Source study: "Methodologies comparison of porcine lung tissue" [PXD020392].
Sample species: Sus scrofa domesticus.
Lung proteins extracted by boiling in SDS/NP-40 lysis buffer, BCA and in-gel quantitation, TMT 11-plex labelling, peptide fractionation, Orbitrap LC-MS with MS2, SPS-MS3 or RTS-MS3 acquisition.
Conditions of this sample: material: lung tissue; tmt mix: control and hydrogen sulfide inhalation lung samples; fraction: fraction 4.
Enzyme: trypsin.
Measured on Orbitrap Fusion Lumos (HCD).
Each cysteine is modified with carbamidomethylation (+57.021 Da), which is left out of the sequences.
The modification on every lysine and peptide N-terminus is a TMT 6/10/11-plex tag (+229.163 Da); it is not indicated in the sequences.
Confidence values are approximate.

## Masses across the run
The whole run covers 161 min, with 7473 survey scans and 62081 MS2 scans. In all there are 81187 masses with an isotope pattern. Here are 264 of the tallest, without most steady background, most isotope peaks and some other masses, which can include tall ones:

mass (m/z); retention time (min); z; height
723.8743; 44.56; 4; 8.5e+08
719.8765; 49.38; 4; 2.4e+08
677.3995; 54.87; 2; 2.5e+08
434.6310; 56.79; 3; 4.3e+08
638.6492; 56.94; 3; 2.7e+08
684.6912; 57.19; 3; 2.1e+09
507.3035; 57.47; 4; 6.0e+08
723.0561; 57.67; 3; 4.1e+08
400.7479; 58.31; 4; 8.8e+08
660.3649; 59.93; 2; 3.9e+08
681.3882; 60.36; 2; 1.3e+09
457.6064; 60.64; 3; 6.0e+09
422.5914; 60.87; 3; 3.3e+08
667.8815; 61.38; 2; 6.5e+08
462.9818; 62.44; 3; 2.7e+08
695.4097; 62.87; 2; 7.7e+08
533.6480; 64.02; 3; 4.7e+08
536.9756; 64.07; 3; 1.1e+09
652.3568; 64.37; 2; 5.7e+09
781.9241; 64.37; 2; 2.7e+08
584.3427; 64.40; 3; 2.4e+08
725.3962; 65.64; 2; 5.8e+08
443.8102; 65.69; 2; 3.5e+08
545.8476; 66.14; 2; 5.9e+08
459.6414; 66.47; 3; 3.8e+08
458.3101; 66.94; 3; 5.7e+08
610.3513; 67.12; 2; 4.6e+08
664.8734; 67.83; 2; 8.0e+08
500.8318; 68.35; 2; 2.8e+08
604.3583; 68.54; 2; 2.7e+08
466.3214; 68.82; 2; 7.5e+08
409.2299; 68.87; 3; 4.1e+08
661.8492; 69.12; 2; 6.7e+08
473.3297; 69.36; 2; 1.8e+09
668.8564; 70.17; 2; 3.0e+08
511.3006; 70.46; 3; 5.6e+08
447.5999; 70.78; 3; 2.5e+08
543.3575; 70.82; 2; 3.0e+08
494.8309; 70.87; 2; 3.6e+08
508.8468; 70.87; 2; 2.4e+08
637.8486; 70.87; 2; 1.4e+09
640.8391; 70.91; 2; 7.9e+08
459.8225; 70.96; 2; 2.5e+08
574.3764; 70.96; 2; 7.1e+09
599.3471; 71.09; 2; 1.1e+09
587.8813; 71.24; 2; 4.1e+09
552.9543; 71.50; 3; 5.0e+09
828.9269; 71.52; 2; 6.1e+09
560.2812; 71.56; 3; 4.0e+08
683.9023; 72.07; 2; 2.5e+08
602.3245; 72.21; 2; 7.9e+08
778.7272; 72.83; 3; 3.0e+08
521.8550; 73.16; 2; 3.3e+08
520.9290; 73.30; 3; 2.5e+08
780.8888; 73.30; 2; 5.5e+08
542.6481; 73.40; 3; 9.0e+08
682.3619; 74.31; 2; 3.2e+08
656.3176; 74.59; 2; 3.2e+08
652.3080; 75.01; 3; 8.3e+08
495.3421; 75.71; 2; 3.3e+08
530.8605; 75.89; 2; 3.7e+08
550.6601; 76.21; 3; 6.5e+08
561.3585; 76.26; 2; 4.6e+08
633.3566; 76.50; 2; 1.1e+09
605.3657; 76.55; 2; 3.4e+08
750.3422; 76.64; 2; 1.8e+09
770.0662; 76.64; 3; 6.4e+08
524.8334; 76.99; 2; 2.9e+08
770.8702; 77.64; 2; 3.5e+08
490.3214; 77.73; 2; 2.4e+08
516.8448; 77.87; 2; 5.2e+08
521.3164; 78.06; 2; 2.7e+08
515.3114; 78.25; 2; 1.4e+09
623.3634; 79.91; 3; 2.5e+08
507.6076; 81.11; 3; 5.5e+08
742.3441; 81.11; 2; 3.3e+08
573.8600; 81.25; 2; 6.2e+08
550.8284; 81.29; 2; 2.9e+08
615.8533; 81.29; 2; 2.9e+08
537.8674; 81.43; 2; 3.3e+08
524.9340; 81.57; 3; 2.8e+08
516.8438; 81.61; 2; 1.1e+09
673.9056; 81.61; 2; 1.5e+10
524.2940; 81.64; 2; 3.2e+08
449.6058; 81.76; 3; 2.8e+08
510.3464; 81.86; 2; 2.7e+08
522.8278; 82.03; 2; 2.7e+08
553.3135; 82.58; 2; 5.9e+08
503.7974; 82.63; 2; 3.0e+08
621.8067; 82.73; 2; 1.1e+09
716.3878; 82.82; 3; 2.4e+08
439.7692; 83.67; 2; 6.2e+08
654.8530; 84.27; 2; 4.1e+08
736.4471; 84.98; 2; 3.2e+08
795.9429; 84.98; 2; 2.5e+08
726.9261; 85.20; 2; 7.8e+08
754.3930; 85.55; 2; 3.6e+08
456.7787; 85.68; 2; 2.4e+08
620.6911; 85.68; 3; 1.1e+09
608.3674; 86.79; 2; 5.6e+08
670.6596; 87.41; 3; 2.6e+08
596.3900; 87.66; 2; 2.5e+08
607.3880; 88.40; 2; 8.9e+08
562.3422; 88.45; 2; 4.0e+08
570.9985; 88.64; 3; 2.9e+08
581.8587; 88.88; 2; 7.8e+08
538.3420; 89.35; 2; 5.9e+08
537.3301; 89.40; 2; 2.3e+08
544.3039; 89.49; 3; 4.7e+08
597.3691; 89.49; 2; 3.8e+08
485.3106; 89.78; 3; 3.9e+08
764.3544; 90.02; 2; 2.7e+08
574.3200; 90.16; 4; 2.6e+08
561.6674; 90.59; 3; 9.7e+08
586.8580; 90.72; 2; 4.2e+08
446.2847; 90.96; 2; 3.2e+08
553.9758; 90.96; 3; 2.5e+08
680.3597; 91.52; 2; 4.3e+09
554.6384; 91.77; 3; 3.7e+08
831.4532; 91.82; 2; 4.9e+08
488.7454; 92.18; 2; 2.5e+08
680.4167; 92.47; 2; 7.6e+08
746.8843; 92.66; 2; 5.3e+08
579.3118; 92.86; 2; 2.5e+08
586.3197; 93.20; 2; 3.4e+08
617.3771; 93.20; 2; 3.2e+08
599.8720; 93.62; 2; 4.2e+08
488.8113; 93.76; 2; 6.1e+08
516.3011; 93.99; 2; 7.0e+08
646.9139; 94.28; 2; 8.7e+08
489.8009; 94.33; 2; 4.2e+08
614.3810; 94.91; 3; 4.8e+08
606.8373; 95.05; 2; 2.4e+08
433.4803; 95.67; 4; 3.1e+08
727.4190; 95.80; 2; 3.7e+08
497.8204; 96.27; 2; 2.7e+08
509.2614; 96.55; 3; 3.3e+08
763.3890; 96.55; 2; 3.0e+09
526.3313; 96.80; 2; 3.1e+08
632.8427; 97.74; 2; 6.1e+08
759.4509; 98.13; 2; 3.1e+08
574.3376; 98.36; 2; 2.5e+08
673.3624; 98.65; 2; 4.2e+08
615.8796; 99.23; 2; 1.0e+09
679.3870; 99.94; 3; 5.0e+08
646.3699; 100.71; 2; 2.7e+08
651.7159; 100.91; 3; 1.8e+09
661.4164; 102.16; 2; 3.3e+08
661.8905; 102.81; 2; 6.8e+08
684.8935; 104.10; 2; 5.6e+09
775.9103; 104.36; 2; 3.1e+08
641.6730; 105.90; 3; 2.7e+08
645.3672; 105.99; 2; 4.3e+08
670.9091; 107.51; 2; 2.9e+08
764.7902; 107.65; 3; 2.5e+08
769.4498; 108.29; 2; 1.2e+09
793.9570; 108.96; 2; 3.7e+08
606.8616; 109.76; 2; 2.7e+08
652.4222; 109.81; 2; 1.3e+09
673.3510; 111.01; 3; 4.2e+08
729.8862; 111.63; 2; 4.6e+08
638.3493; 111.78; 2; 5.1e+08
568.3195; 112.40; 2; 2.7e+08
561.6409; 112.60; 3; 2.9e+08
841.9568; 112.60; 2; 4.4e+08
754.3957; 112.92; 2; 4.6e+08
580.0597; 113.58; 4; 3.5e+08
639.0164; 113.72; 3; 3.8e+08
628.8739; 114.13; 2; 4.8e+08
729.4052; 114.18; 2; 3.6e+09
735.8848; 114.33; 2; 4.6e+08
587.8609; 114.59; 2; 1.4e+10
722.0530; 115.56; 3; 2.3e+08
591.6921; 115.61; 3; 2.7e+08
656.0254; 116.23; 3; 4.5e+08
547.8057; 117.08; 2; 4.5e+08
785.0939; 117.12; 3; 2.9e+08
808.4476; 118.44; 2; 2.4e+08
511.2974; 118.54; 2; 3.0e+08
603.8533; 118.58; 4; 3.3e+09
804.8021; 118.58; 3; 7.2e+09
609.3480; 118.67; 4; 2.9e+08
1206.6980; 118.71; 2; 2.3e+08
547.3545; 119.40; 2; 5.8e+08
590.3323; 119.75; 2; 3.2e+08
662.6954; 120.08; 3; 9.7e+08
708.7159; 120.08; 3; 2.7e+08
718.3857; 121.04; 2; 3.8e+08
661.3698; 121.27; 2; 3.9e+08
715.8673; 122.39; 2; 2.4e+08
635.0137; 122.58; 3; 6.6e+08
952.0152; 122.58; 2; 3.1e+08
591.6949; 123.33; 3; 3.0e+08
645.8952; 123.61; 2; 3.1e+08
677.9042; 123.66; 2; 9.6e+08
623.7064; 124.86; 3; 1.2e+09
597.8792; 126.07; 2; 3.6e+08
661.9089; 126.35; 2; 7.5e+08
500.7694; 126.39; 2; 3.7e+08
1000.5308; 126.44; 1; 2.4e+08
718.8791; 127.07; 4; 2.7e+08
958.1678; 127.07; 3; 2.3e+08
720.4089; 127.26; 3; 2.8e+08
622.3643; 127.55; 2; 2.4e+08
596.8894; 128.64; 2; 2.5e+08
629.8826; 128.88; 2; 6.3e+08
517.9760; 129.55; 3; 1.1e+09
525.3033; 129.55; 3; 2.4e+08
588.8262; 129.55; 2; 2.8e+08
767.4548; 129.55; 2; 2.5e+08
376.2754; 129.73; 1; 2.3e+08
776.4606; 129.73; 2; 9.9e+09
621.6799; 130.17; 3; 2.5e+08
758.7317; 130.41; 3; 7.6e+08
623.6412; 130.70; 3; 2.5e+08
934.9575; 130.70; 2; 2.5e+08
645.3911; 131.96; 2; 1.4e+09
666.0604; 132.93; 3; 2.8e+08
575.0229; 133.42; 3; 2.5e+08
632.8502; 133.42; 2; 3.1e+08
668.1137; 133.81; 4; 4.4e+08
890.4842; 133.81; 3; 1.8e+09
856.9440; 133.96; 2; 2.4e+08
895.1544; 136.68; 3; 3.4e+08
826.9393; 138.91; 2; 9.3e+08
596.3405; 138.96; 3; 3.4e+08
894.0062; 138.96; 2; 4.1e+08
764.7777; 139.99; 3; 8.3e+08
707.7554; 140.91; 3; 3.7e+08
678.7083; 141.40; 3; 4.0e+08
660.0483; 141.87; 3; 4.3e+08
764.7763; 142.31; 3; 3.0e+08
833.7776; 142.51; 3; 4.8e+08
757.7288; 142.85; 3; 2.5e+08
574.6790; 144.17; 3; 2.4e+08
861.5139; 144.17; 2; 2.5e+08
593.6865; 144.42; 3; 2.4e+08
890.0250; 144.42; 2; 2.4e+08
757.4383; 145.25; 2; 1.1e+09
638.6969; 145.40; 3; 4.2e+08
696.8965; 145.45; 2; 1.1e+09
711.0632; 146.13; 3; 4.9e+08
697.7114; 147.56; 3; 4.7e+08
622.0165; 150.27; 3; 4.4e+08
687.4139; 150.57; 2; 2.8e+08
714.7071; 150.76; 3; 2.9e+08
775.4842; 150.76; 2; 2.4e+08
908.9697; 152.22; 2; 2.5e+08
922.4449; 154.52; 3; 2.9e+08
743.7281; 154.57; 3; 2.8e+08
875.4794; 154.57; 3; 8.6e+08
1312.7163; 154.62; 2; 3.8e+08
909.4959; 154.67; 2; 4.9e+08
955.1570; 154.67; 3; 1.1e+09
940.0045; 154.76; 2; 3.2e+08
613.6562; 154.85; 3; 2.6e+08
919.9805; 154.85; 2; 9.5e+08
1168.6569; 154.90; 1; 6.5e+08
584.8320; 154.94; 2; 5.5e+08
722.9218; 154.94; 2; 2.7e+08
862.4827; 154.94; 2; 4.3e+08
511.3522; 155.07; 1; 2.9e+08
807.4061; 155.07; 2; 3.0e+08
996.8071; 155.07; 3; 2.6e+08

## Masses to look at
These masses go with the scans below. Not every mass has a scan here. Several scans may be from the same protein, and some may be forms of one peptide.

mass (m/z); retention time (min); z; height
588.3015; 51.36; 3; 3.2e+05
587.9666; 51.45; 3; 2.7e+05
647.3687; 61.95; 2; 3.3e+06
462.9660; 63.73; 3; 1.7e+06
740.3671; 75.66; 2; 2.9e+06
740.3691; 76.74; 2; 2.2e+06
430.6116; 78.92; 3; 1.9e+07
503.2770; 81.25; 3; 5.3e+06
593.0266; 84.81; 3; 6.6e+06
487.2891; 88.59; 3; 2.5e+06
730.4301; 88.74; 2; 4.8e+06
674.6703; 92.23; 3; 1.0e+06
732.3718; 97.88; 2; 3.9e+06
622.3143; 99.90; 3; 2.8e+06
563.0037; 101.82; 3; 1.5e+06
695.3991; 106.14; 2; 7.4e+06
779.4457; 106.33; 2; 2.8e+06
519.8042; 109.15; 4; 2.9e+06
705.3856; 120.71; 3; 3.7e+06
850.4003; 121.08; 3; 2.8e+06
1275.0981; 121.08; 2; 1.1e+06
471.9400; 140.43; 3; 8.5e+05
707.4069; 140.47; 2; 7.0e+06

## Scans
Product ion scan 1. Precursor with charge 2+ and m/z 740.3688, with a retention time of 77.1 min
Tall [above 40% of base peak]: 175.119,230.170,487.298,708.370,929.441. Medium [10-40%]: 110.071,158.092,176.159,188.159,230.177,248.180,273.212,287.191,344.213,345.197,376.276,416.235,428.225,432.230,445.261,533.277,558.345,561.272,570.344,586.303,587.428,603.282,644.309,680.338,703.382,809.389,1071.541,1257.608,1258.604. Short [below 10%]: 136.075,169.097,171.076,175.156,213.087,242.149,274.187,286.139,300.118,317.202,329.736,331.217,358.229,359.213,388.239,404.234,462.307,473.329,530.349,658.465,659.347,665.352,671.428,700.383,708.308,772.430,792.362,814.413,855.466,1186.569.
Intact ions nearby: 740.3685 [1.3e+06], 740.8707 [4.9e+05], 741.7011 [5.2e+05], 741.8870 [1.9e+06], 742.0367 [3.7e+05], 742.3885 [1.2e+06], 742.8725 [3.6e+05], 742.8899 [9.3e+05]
Labelled peaks:
* 230.170 = cleaved tag
* 487.298 = y4
* 708.370 = prec-CH4SO^2+
* 929.441 = b7-CH4SO
* 175.119 = y1
* 1071.541 = y10-CH4SO
* 561.272 = b3
* 644.309 = b4-CH4SO
* 345.197 = b1
* 533.277 = a3
* 158.092 = y1-NH3
* 432.230 = b2
* 404.234 = a2
* 855.466 = y8-CH4SO
* 317.202 = a1
* 659.347 = y6
* 772.430 = y7
* 814.413 = b6-CH4SO
* 286.139 = int IGD
* 708.308 = b4
Call: DSEM[Oxidation]IGDLQAR
Estimated confidence: 0.99
Protein: Rho-associated protein kinase (A0A8D0Q6W6)

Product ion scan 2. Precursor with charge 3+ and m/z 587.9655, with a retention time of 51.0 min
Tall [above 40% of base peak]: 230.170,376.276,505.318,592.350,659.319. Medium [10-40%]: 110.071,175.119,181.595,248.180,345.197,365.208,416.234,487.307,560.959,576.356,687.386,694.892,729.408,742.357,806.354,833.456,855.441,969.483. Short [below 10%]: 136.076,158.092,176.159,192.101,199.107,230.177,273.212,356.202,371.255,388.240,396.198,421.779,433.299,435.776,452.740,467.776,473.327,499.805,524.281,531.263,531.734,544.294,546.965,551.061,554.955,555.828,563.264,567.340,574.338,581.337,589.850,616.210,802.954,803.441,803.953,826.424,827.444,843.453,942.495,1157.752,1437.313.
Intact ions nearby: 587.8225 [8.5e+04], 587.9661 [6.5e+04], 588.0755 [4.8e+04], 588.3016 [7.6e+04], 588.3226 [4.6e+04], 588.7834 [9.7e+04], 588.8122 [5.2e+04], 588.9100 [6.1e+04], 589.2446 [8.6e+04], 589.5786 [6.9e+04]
Labelled peaks:
* 230.170 = cleaved tag
* 659.319 = b4
* 592.350 = y3
* 376.276 = y1
* 505.318 = y2
* 110.071 = immonium H
* 742.357 = b5-CH4SO
* 416.234 = b2
* 855.441 = b6-CH4SO
* 345.197 = b1
* 729.408 = y4
* 806.354 = b5
* 969.483 = b7-CH4SO
* 365.208 = y4^2+
* 487.307 = y2-H2O
* 544.294 = b3
* 356.202 = y4-H2O^2+
* 574.338 = y3-H2O
* 843.453 = y5
* 388.240 = a2
* 826.424 = y5-NH3
Call: DAQDM[Oxidation]LNHSEK
Estimated confidence: 0.99
Protein: Rho-associated protein kinase (A0A8D0Q6W6)

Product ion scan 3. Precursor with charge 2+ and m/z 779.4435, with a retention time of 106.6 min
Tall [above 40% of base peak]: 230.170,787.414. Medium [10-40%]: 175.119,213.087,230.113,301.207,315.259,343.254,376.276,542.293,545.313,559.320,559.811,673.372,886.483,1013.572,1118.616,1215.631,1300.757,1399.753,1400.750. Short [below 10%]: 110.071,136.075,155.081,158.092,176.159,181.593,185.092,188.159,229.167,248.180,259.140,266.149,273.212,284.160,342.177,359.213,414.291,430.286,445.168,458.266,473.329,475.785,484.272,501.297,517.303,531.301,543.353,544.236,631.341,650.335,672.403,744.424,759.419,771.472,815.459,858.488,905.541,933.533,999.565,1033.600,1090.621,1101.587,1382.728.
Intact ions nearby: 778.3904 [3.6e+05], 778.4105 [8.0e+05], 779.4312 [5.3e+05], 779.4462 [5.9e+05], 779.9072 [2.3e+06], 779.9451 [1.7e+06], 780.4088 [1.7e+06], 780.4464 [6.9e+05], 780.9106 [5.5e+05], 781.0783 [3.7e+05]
Labelled peaks:
* 230.170 = cleaved tag
* 787.414 = b5
* 175.119 = y1
* 1013.572 = y9
* 886.483 = b6
* 545.313 = b3
* 315.259 = a1
* 559.320 = y5
* 1215.631 = y11
* 343.254 = b1
* 673.372 = b4
* 542.293 = y5-NH3
* 858.488 = a6
* 999.565 = b7
* 158.092 = y1-NH3
* 672.403 = y6
* 759.419 = a5
* 284.160 = int PSV
* 266.149 = int PSV-H2O
* 259.140 = y2-NH3
* 445.168 = int SDQN
* 771.472 = y7
* 342.177 = int QNV
* 430.286 = b2
Call: ISDQNVIPSVTR
Estimated confidence: 0.99
Protein: GRB10 interacting GYF protein 2 (GIGYF2, A0A0B8RVW3)

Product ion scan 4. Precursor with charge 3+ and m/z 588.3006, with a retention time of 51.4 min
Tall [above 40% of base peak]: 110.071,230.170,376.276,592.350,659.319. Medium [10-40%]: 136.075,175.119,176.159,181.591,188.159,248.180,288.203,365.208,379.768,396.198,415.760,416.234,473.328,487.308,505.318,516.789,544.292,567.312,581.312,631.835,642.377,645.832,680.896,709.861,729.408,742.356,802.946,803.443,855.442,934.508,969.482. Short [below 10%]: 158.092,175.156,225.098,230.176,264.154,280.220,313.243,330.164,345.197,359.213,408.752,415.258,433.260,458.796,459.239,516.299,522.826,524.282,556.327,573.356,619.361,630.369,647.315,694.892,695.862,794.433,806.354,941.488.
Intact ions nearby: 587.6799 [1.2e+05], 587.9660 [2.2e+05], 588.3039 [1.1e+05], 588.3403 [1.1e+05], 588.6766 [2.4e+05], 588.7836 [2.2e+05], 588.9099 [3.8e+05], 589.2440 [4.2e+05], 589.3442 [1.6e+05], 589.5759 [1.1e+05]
Labelled peaks:
* 230.170 = cleaved tag
* 659.319 = b4
* 592.350 = y3
* 376.276 = y1
* 110.071 = immonium H
* 505.318 = y2
* 742.356 = b5-CH4SO
* 416.234 = b2
* 544.292 = b3
* 969.482 = b7-CH4SO
* 487.308 = y2-H2O
* 365.208 = y4^2+
* 729.408 = y4
* 855.442 = b6-CH4SO
* 345.197 = b1
* 806.354 = b5
* 516.299 = a3
Call: DAQDM[Oxidation]LNHSEK as its M+1 isotope
Estimated confidence: 0.99
Protein: Rho-associated protein kinase (A0A8D0Q6W6)

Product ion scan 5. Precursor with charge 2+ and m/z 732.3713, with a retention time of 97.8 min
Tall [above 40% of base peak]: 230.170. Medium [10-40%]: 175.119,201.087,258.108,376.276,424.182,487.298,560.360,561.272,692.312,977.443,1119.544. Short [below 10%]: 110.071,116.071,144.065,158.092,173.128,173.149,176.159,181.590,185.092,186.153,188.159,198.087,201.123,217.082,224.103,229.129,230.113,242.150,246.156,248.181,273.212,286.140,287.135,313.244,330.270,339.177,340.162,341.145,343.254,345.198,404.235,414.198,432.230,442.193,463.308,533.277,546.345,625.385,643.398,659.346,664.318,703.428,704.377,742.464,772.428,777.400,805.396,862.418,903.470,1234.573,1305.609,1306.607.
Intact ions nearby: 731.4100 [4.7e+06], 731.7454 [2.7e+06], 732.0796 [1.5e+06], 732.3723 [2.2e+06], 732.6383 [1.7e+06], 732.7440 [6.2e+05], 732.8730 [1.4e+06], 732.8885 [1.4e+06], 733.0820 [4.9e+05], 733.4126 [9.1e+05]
Compared with scan 1, the neutral mass is about 15.99 Da lighter. Recurring here: that scan's b1, b2, b3, y1, y4, y6 and y7. Moved by the same mass: scan 1's b4 to 692.312.
Labelled peaks:
* 230.170 = cleaved tag
* 487.298 = y4
* 977.443 = b7
* 692.312 = b4
* 561.272 = b3
* 175.119 = y1
* 1119.544 = y10
* 345.198 = b1
* 664.318 = a4
* 533.277 = a3
* 805.396 = b5
* 158.092 = y1-NH3
* 286.140 = int IGD
* 659.346 = y6
* 862.418 = b6
* 903.470 = y8
* 246.156 = y2
* 229.129 = y2-NH3
* 432.230 = b2
* 404.235 = a2
* 414.198 = int GDLQ
* 772.428 = y7
* 777.400 = a5
Call: DSEMIGDLQAR
Estimated confidence: 0.99
Protein: Rho-associated protein kinase (A0A8D0Q6W6)

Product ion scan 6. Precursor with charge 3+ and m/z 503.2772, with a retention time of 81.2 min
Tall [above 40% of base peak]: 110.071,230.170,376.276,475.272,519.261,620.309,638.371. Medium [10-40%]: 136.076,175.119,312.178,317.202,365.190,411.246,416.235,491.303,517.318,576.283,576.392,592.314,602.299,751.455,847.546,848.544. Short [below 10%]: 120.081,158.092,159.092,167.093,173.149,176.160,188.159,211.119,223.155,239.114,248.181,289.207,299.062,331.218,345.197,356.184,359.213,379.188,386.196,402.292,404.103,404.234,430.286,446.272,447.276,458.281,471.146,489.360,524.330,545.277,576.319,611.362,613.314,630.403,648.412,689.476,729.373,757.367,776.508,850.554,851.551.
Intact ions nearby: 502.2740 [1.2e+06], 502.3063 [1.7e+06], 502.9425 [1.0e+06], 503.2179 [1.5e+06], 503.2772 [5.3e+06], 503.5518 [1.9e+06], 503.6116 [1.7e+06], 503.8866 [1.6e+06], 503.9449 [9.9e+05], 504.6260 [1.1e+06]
Labelled peaks:
* 519.261 = b3
* 230.170 = cleaved tag
* 110.071 = immonium H
* 620.309 = b4
* 376.276 = y1
* 638.371 = y3
* 491.303 = y2
* 751.455 = y4
* 602.299 = b4-H2O
* 317.202 = b1
* 592.314 = a4
* 239.114 = int TH
* 729.373 = a5
* 757.367 = b5
* 120.081 = immonium F
* 379.188 = b5^2+
* 404.234 = b2
* 289.207 = a1
* 211.119 = int TH-CO
Call: SSDTHLFDK
Estimated confidence: 0.99
Protein: Copine-9 (A0A4X1UYU0)

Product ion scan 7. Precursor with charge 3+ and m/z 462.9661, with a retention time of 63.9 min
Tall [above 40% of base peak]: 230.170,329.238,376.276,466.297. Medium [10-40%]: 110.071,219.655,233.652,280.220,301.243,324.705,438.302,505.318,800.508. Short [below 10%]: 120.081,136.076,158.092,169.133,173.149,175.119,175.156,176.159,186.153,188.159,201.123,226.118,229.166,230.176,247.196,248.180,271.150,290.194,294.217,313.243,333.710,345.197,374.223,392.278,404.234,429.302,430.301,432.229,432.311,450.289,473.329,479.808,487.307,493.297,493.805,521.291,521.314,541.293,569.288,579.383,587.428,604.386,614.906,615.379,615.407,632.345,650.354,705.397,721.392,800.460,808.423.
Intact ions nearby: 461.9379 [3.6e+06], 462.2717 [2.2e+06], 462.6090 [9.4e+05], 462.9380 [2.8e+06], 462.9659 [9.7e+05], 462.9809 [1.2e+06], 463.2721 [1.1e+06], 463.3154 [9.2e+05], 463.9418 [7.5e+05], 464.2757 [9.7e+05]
Labelled peaks:
* 230.170 = cleaved tag
* 175.119 = y1
* 800.460 = y7
* 294.217 = b1^2+
* 493.805 = b5^2+
* 587.428 = b1
* 450.289 = b4^2+
* 158.092 = y1-NH3
Call: KPQSSLLR
Estimated confidence: 0.75
Could also be: KQVDGLIR [0.15]
The fragments do not clearly separate these candidates.
Protein: DDB1- and CUL4-associated factor 5 (DCAF5, A0A8D0Z4C6), if the peptide is right

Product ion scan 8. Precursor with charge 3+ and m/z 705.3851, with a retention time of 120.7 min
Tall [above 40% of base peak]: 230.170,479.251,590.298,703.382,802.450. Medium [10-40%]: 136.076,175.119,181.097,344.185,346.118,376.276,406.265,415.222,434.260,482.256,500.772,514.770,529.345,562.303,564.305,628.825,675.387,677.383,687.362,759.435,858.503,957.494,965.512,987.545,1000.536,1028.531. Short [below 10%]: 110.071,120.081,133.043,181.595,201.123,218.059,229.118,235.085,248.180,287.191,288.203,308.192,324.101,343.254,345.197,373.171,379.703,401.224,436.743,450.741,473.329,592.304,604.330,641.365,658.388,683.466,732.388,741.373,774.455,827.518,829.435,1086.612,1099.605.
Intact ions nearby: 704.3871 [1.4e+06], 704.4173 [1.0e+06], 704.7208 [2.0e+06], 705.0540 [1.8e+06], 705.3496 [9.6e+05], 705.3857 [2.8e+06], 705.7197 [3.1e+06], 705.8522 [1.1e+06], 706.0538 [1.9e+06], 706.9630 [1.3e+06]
Labelled peaks:
* 230.170 = cleaved tag
* 479.251 = b8^2+
* 514.770 = b9^2+
* 344.185 = b4^2+
* 759.435 = y7
* 175.119 = y1
* 529.345 = y5
* 987.545 = y9
* 858.503 = y8
* 1000.536 = a9
* 1028.531 = b9
* 628.825 = b11^2+
* 957.494 = b8
* 564.305 = b10^2+
* 415.222 = b6^2+
* 687.362 = b4
* 450.741 = b7^2+
* 641.365 = y6-NH3
* 658.388 = y6
* 1086.612 = y10
* 741.373 = b5-NH3
* 829.435 = b6
* 379.703 = b5^2+
* 373.171 = int TEAA
Call: REGDAAAGAVEVTEAALVR
Estimated confidence: 0.99
Protein: Gamma-tubulin complex component 3 isoform 1 (A0A480ERX5)

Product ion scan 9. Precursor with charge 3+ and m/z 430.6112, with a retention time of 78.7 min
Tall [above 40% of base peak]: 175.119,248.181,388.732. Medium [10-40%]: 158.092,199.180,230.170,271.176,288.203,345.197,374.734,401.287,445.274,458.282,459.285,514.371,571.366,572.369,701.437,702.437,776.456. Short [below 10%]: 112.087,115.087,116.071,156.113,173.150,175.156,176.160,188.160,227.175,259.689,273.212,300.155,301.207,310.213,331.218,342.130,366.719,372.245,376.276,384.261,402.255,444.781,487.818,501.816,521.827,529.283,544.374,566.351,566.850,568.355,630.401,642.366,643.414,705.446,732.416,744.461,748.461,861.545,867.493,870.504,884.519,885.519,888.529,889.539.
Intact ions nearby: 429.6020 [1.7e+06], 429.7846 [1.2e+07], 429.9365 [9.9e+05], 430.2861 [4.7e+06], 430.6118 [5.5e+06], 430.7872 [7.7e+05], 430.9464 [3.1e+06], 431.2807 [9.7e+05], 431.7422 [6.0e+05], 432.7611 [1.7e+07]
Labelled peaks:
* 175.119 = y1
* 230.170 = cleaved tag
* 374.734 = y6^2+
* 158.092 = y1-NH3
* 271.176 = y2-NH3
* 288.203 = y2
* 401.287 = y3
* 889.539 = b6 13C
* 301.207 = y5^2+
* 331.218 = b1
* 384.261 = y3-NH3
* 748.461 = y6
* 112.087 = immonium R-NH3
* 861.545 = y7
* 888.529 = b6
Call: TPLFISLLR as its M+1 isotope
Estimated confidence: 0.80
Protein: Copine-9 (A0A4X1UYU0), if the peptide is right

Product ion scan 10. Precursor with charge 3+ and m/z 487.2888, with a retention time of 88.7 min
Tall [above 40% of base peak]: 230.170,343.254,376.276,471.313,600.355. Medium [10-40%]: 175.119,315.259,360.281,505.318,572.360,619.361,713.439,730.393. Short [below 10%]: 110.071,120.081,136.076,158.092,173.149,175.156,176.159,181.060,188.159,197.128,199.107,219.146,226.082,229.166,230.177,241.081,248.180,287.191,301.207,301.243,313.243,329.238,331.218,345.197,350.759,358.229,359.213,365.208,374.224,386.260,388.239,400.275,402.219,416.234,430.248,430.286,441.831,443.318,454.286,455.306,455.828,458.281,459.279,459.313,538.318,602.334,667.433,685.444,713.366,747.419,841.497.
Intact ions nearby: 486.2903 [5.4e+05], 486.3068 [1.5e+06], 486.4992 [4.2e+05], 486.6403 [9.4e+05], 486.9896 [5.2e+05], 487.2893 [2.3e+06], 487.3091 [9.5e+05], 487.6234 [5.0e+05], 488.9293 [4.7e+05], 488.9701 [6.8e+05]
Labelled peaks:
* 600.355 = b3
* 230.170 = cleaved tag
* 471.313 = b2
* 376.276 = y1
* 343.254 = b1
* 572.360 = a3
* 619.361 = y3
* 505.318 = y2
* 315.259 = a1
* 713.439 = b4
* 730.393 = y4-NH3
* 602.334 = y3-NH3
* 685.444 = a4
* 443.318 = a2
* 747.419 = y4
* 454.286 = b2-NH3
* 841.497 = b5
* 365.208 = y4-H2O^2+
Call: IQELQNEK
Estimated confidence: 0.99
Protein: Rho-associated protein kinase (A0A8D0Q6W6)

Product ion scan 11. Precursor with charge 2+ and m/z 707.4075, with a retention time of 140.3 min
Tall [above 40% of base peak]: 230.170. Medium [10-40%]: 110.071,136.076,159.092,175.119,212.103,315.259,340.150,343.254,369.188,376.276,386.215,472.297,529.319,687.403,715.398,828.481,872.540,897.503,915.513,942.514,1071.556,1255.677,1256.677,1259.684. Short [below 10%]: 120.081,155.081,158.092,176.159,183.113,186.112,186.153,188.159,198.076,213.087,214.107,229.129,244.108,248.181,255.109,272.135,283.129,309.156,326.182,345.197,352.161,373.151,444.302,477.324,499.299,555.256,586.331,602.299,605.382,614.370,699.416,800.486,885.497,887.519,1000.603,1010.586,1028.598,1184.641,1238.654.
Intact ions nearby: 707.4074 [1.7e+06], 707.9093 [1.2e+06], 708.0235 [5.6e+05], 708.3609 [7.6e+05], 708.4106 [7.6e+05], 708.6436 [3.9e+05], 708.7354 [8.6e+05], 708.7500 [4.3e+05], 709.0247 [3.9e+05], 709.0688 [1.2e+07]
Labelled peaks:
* 230.170 = cleaved tag
* 915.513 = b6
* 175.119 = y1
* 369.188 = y3-NH3
* 715.398 = b4
* 942.514 = y8
* 897.503 = b6-H2O
* 386.215 = y3
* 828.481 = b5
* 343.254 = b1
* 1071.556 = y9
* 687.403 = a4
* 315.259 = a1
* 529.319 = b3
* 472.297 = b2
* 212.103 = int PN
* 159.092 = immonium W
* 272.135 = y2-NH3
* 586.331 = y5
* 699.416 = y6
* 373.151 = int EGW
* 158.092 = y1-NH3
* 887.519 = a6
* 499.299 = y4
* 885.497 = y7
* 444.302 = a2
* 1028.598 = b7
* 800.486 = a5
* 244.108 = int GW
* 1010.586 = b7-H2O
* 1000.603 = a7
Call: IEGWLSIPNR
Estimated confidence: 0.99
Protein: Rho-associated protein kinase (A0A8D0Q6W6)

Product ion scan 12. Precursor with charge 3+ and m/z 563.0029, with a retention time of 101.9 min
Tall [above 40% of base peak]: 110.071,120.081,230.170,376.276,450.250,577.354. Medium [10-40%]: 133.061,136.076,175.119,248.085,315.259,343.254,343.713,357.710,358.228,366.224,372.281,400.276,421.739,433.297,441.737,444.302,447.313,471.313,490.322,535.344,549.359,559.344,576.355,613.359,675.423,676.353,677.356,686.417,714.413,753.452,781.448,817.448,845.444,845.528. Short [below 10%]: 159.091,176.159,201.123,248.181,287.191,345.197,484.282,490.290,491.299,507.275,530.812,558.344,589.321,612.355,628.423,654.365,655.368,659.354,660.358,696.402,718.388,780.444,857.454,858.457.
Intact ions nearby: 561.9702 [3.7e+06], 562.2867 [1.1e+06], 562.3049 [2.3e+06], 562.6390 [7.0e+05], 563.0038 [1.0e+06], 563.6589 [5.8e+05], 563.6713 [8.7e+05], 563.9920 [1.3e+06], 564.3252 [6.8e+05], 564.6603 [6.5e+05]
Labelled peaks:
* 230.170 = cleaved tag
* 376.276 = y1
* 577.354 = b3
* 110.071 = immonium H
* 450.250 = b6^2+
* 120.081 = immonium F
* 576.355 = y3
* 447.313 = y2
* 343.254 = b1
* 490.322 = b2
* 421.739 = b5^2+
* 714.413 = b4
* 675.423 = y4
* 315.259 = a1
* 686.417 = a4
* 559.344 = b3-H2O
* 845.528 = y6
* 357.710 = b4^2+
* 441.737 = b6-NH3^2+
* 549.359 = a3
* 558.344 = y3-H2O
* 696.402 = b4-H2O
Call: LFSHQGLVEAK
Estimated confidence: 0.99
Protein: Copine-9 (A0A4X1UYU0)

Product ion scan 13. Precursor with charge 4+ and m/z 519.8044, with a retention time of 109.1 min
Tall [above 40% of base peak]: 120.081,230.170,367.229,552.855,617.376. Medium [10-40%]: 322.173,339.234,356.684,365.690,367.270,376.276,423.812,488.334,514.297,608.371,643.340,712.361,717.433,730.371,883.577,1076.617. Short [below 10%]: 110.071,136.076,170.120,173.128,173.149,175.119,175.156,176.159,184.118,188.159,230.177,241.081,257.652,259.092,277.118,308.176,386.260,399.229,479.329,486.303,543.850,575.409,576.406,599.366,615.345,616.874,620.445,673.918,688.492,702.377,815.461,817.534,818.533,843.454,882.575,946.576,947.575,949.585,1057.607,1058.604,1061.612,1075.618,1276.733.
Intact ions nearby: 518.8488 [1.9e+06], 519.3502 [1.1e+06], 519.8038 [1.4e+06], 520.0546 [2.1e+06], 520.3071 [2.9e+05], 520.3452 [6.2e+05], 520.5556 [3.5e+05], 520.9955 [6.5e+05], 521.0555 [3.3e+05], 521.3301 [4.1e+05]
Labelled peaks:
* 367.229 = b1
* 230.170 = cleaved tag
* 617.376 = y6^2+
* 120.081 = immonium F
* 552.855 = y5^2+
* 376.276 = y1
* 643.340 = b3
* 730.371 = b4
* 488.334 = y4^2+
* 514.297 = b2
* 365.690 = b4^2+
* 356.684 = b4-H2O^2+
* 423.812 = y3^2+
* 712.361 = b4-H2O
* 322.173 = b3^2+
* 608.371 = y6-H2O^2+
* 367.270 = y2^2+
* 339.234 = a1
* 717.433 = y8^2+
* 543.850 = y5-H2O^2+
* 257.652 = b2^2+
* 702.377 = a4
* 673.918 = y7^2+
* 615.345 = a3
* 486.303 = a2
* 110.071 = immonium H
* 479.329 = y4-H2O^2+
* 241.081 = int EE-H2O
* 843.454 = b5
* 815.461 = a5
* 184.118 = b1^2+
* 259.092 = int EE
* 277.118 = int FE
Call: HFESLEEELKK
Estimated confidence: 0.99
Protein: Leucine zipper protein 1 (LUZP1, A0A0B8RZE5)

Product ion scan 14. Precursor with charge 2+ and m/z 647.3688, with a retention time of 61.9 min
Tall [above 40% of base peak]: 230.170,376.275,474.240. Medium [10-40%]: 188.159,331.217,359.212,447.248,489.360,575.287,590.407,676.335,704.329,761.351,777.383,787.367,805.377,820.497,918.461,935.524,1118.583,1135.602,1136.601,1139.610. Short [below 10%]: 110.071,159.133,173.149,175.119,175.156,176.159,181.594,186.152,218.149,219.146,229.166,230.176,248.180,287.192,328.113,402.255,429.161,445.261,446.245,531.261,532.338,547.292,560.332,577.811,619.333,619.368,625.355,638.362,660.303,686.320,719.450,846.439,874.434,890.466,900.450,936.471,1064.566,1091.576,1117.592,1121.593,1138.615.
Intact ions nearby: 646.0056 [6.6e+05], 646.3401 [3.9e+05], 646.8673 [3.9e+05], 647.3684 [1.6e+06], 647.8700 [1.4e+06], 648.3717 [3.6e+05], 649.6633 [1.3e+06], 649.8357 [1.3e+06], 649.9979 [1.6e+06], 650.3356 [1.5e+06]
Labelled peaks:
* 230.170 = cleaved tag
* 376.275 = y1
* 474.240 = b2
* 805.377 = b5
* 704.329 = b4
* 820.497 = y5
* 590.407 = y3
* 359.212 = b1
* 787.367 = b5-H2O
* 331.217 = a1
* 676.335 = a4
* 918.461 = b6
* 575.287 = b3
* 489.360 = y2
* 777.383 = a5
* 935.524 = y6
* 890.466 = a6
* 547.292 = a3
* 446.245 = a2
* 719.450 = y4
* 900.450 = b6-H2O
* 638.362 = prec-H2O^2+
* 686.320 = b4-H2O
Call: EDTETIK
Estimated confidence: 0.99
Protein: Glutamine--fructose-6-phosphate aminotransferase [isomerizing] 1 (GFPT1, A0A8D0SAU1)

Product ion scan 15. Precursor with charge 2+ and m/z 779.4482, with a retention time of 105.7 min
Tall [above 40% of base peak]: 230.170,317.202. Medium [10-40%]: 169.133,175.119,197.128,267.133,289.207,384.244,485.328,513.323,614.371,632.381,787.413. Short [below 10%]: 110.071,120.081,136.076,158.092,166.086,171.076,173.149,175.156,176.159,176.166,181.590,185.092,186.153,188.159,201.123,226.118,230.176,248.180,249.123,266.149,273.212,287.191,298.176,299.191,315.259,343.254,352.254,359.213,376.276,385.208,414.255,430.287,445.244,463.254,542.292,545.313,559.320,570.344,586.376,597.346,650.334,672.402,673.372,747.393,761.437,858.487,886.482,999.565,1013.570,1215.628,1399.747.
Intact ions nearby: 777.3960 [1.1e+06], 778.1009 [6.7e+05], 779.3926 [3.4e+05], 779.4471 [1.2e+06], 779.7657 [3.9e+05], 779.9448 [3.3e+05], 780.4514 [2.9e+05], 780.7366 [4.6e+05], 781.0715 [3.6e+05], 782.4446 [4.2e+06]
Same precursor as scan 3. The peaks in common include scan 3's b5, b6, b7, y1, y5, y6, y9 and y11.
Labelled peaks:
* 230.170 = cleaved tag
* 787.413 = b5
* 175.119 = y1
* 545.313 = b3
* 1013.570 = y9
* 559.320 = y5
* 886.482 = b6
* 343.254 = b1
* 315.259 = a1
* 1215.628 = y11
* 858.487 = a6
* 673.372 = b4
* 542.292 = y5-NH3
* 158.092 = y1-NH3
* 445.244 = y4-NH3
* 999.565 = b7
* 672.402 = y6
* 430.287 = b2
Call: ISDQNVIPSVTR
Estimated confidence: 0.90
Protein: GRB10 interacting GYF protein 2 (GIGYF2, A0A0B8RVW3)

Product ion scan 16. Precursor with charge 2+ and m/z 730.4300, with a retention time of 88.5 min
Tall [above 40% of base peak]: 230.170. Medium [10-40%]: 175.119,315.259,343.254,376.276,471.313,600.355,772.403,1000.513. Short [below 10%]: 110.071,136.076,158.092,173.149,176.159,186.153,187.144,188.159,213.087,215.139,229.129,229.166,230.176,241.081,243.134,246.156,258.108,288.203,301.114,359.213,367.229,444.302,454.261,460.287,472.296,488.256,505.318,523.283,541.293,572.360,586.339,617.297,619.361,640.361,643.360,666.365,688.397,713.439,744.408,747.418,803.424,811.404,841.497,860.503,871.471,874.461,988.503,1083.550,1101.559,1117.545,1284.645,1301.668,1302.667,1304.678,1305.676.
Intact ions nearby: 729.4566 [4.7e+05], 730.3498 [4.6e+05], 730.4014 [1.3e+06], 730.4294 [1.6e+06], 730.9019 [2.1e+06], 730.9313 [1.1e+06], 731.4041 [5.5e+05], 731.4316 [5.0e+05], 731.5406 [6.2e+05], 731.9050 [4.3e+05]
The same neutral mass as scan 10, at another charge and at about the same time. The peaks in common include scan 10's b2, b3, b4, b5, y1, y2, y3 and y4.
Labelled peaks:
* 230.170 = cleaved tag
* 343.254 = b1
* 315.259 = a1
* 600.355 = b3
* 471.313 = b2
* 376.276 = y1
* 572.360 = a3
* 619.361 = y3
* 713.439 = b4
* 841.497 = b5
* 747.418 = y4
* 860.503 = y5
* 505.318 = y2
Call: IQELQNEK
Estimated confidence: 0.99
Protein: Rho-associated protein kinase (A0A8D0Q6W6)
Further peaks fit a co-eluting peptide: LENGEVETIAR, 2+, precursor 730.40. Ions: y1 175.119, y2 246.156, y4 460.287, b2 472.296, b3 586.339, b4 643.360, y6 688.397, b5 772.403, b6 871.471, y8 874.461, y9 988.503, b7 1000.513, b8 1101.559, y10 1117.545

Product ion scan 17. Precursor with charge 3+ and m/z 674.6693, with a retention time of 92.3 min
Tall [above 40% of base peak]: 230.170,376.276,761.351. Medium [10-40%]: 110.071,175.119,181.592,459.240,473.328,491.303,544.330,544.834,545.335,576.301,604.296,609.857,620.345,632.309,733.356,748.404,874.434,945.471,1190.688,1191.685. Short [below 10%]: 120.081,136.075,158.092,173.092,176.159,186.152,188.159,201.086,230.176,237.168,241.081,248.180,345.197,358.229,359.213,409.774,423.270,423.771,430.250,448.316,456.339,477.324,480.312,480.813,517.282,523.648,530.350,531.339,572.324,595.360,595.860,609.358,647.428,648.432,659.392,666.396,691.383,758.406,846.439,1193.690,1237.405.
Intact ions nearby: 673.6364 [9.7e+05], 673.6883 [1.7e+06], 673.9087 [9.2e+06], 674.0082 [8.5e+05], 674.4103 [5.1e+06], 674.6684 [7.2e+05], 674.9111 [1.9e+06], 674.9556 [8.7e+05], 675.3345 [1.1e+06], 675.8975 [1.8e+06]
Labelled peaks:
* 761.351 = b5
* 230.170 = cleaved tag
* 376.276 = y1
* 632.309 = b4
* 874.434 = b6
* 491.303 = y2
* 748.404 = y5
* 620.345 = y3
* 945.471 = b7
* 733.356 = a5
* 359.213 = b1
* 517.282 = b3
* 691.383 = y4
* 846.439 = a6
* 430.250 = b2
Call: EASDEIAAEEGAEDK
Estimated confidence: 0.99
Protein: WW and C2 domain containing 2 (WWC2, A0A4X1VYQ5)

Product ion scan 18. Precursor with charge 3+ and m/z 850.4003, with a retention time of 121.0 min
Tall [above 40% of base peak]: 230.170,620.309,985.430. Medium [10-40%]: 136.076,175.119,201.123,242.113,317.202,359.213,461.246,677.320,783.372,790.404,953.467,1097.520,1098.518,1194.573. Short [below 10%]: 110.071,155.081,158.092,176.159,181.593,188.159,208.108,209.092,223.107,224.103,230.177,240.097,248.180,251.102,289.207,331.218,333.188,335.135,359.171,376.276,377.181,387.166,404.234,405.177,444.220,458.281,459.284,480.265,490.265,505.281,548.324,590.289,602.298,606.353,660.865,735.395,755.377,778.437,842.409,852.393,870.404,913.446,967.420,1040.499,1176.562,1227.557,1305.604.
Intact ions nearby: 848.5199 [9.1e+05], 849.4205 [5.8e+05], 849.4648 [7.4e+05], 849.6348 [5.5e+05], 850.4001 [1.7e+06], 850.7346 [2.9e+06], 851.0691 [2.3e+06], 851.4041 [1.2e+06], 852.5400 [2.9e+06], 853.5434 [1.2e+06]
Labelled peaks:
* 620.309 = b4
* 985.430 = b7
* 230.170 = cleaved tag
* 1194.573 = y11
* 136.076 = immonium Y
* 783.372 = b5
* 677.320 = y6
* 1098.518 = b8
* 790.404 = y7
* 175.119 = y1
* 1097.520 = y10
* 242.113 = int PGS
* 461.246 = y4
* 317.202 = b1
* 953.467 = y8
* 201.123 = int LS
* 870.404 = b6
* 155.081 = int PG
* 967.420 = b7-H2O
* 224.103 = int PGS-H2O
* 404.234 = b2
* 1040.499 = y9
* 505.281 = b3
* 755.377 = a5
* 1227.557 = b9
* 405.177 = int PGSY
* 223.107 = int YS-CO
* 590.289 = y5
* 158.092 = y1-NH3
* 444.220 = y4-NH3
* 251.102 = int YS
* 852.393 = b6-H2O
* 333.188 = y3
* 1176.562 = y11-H2O
* 1305.604 = y12-NH3
* 602.298 = b4-H2O
* 289.207 = a1
* 842.409 = a6
Call: SSTDYSDLEQPGSYLSEQGTR
Estimated confidence: 0.99
Protein: Leucine zipper protein 1 (LUZP1, A0A0B8RZE5)

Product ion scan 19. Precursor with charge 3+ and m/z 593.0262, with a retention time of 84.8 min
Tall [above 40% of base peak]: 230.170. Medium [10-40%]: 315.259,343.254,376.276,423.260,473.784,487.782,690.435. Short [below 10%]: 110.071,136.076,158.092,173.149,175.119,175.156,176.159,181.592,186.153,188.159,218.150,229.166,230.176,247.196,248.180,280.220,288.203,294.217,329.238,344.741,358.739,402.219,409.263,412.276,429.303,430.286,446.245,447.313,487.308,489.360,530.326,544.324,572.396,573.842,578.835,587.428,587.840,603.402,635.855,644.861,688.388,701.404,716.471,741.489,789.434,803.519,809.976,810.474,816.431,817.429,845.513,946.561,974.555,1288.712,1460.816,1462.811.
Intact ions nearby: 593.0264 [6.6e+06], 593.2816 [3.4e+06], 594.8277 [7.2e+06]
Labelled peaks:
* 230.170 = cleaved tag
* 487.782 = b4^2+
* 376.276 = y1
* 423.260 = b3^2+
* 690.435 = y4
* 974.555 = b4
* 489.360 = y2
* 587.840 = b6^2+
* 358.739 = b2^2+
* 644.861 = b7^2+
* 544.324 = b5^2+
* 603.402 = y3
* 578.835 = b6-H2O^2+
* 946.561 = a4
* 845.513 = b3
* 803.519 = y5
* 716.471 = b2
* 587.428 = b1
* 294.217 = b1^2+
* 1288.712 = b7
* 635.855 = b7-H2O^2+
* 701.404 = b8^2+
Call: KEEEISNLK
Estimated confidence: 0.99
Protein: Rho-associated protein kinase (A0A8D0Q6W6)

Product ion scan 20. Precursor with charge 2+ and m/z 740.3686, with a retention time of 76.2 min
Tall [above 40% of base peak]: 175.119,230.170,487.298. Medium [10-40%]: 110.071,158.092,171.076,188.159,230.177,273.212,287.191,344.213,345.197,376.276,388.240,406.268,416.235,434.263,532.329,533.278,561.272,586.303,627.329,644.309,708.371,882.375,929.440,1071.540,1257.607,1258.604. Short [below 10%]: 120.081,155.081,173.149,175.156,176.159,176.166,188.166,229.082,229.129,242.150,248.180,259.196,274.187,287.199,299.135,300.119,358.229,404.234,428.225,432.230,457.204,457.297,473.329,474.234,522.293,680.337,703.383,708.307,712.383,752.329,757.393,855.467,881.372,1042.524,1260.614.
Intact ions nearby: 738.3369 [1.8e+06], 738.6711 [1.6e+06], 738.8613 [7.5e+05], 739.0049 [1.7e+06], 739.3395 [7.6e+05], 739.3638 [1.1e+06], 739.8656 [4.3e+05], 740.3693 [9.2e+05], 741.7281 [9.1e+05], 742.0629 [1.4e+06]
Same precursor as scan 1. Shared peaks include that scan's b1, b2, b3, b4, y1 and y4.
Labelled peaks:
* 230.170 = cleaved tag
* 175.119 = y1
* 487.298 = y4
* 929.440 = b7-CH4SO
* 708.371 = prec-CH4SO^2+
* 561.272 = b3
* 644.309 = b4-CH4SO
* 1071.540 = y10-CH4SO
* 158.092 = y1-NH3
* 345.197 = b1
* 533.278 = a3
* 855.467 = y8-CH4SO
* 404.234 = a2
* 757.393 = b5-CH4SO
* 432.230 = b2
* 1042.524 = b8-CH4SO
* 708.307 = b4
* 229.129 = y2-NH3
Call: DSEM[Oxidation]IGDLQAR
Estimated confidence: 0.99
Protein: Rho-associated protein kinase (A0A8D0Q6W6)

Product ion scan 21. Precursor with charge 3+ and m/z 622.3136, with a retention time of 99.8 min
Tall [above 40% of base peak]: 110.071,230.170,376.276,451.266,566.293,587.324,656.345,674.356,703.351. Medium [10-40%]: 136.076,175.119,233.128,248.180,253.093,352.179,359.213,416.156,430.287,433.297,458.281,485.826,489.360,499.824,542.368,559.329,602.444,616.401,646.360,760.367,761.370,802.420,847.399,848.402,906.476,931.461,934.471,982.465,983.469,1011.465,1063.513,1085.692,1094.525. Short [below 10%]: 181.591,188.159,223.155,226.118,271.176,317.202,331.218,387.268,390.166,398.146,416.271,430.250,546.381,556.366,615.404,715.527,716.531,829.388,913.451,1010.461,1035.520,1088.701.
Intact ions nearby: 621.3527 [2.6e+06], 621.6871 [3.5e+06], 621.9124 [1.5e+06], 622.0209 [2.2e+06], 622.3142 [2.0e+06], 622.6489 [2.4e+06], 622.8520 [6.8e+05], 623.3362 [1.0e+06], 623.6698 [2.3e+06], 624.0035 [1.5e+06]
Labelled peaks:
* 674.356 = b4
* 230.170 = cleaved tag
* 110.071 = immonium H
* 587.324 = b3
* 451.266 = y3
* 656.345 = b4-H2O
* 703.351 = y5
* 566.293 = y4
* 175.119 = y1
* 458.281 = b2
* 359.213 = b1
* 136.076 = immonium Y
* 802.420 = y6
* 352.179 = y5^2+
* 1063.513 = b7
* 931.461 = y7
* 646.360 = a4
* 934.471 = b6
* 253.093 = int HD
* 559.329 = a3
* 906.476 = a6
* 1094.525 = y8
* 430.287 = a2
* 416.156 = int HDY
* 390.166 = int PYE
* 1035.520 = a7
* 331.218 = a1
* 913.451 = y7-H2O
* 271.176 = y2-NH3
Call: EVESPYEVHDYIR
Estimated confidence: 0.99
Protein: GRB10 interacting GYF protein 2 (GIGYF2, A0A0B8RVW3)
Further peaks fit a co-eluting peptide: AETNDSYHIILK, 3+, precursor 621.35. Ions: y1 376.276, b2 430.250, y2 489.360, y3 602.444, y4 715.527, b5 760.367, b6 847.399, b7 1010.461

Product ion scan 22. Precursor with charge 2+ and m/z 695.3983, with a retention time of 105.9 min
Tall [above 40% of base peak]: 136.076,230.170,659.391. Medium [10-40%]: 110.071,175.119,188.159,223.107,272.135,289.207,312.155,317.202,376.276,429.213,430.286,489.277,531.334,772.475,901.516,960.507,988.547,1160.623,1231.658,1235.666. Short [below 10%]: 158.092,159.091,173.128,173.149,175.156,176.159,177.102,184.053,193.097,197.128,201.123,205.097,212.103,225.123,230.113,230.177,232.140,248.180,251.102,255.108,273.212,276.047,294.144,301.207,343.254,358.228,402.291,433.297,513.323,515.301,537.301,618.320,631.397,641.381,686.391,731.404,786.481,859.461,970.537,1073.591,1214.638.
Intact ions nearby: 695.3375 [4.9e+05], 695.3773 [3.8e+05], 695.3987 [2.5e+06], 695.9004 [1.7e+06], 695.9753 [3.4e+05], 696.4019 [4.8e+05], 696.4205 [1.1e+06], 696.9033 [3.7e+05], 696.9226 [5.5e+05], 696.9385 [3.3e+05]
Labelled peaks:
* 230.170 = cleaved tag
* 659.391 = b4
* 175.119 = y1
* 317.202 = b1
* 489.277 = y4
* 901.516 = b6
* 772.475 = b5
* 430.286 = b2
* 531.334 = b3
* 960.507 = y8
* 272.135 = y2-NH3
* 988.547 = b7
* 289.207 = a1
* 513.323 = b3-H2O
* 631.397 = a4
* 402.291 = a2
* 158.092 = y1-NH3
* 1073.591 = y9
* 641.381 = b4-H2O
* 731.404 = y6
* 970.537 = b7-H2O
* 859.461 = y7
* 686.391 = prec-H2O^2+
* 537.301 = y9^2+
* 618.320 = y5
Call: SITQLESLNR
Estimated confidence: 0.99
Protein: Rho-associated protein kinase (A0A8D0Q6W6)

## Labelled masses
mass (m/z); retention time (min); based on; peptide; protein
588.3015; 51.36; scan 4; DAQDM[Oxidation]LNHSEK as its M+1 isotope; Rho-associated protein kinase (A0A8D0Q6W6)
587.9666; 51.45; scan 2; DAQDM[Oxidation]LNHSEK; Rho-associated protein kinase (A0A8D0Q6W6)
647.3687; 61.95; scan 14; EDTETIK; GFPT1
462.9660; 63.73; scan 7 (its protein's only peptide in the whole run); KPQSSLLR (uncertain); DCAF5, if the peptide is right (rests on one peptide)
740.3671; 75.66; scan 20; DSEM[Oxidation]IGDLQAR; Rho-associated protein kinase (A0A8D0Q6W6)
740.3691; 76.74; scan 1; DSEM[Oxidation]IGDLQAR; Rho-associated protein kinase (A0A8D0Q6W6)
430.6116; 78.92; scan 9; TPLFISLLR as its M+1 isotope (uncertain); Copine-9 (A0A4X1UYU0), if the peptide is right
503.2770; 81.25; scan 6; SSDTHLFDK; Copine-9 (A0A4X1UYU0)
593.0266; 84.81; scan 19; KEEEISNLK; Rho-associated protein kinase (A0A8D0Q6W6)
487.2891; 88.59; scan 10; IQELQNEK; Rho-associated protein kinase (A0A8D0Q6W6)
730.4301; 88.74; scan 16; IQELQNEK; Rho-associated protein kinase (A0A8D0Q6W6)
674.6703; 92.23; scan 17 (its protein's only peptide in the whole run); EASDEIAAEEGAEDK; WWC2 (rests on one peptide)
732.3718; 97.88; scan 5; DSEMIGDLQAR; Rho-associated protein kinase (A0A8D0Q6W6)
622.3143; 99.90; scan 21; EVESPYEVHDYIR; GIGYF2
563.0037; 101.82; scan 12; LFSHQGLVEAK; Copine-9 (A0A4X1UYU0)
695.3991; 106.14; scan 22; SITQLESLNR; Rho-associated protein kinase (A0A8D0Q6W6)
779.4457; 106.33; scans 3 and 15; ISDQNVIPSVTR; GIGYF2
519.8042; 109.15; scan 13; HFESLEEELKK; LUZP1
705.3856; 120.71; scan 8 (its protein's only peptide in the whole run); REGDAAAGAVEVTEAALVR; Gamma-tubulin complex component 3 isoform 1 (A0A480ERX5) (rests on one peptide)
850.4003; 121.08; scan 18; SSTDYSDLEQPGSYLSEQGTR; LUZP1
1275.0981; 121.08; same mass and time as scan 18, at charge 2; SSTDYSDLEQPGSYLSEQGTR; LUZP1
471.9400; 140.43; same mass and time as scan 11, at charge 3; IEGWLSIPNR; Rho-associated protein kinase (A0A8D0Q6W6)
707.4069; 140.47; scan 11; IEGWLSIPNR; Rho-associated protein kinase (A0A8D0Q6W6)

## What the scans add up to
- Scans 1, 2, 4, 5, 10, 11, 16, 19, 20 and 22: 6 peptides of Rho-associated protein kinase (A0A8D0Q6W6). These scans cover residues 574-583, 620-630, 654-664, 878-885, 977-985 and 1121-1130 of its 1354 residues.
- Scans 3, 15 and 21: 2 peptides of GRB10 interacting GYF protein 2 (GIGYF2, A0A0B8RVW3). These scans cover residues 670-681 and 1162-1174 of its 1291 residues.
- Scans 6 and 12: 2 peptides of Copine-9 (A0A4X1UYU0). These scans cover residues 185-193 and 500-510 of its 1165 residues. Scan 9 may belong here too.
- Scans 13 and 18: 2 peptides of Leucine zipper protein 1 (LUZP1, A0A0B8RZE5). These scans cover residues 304-314 and 954-974 of its 1072 residues.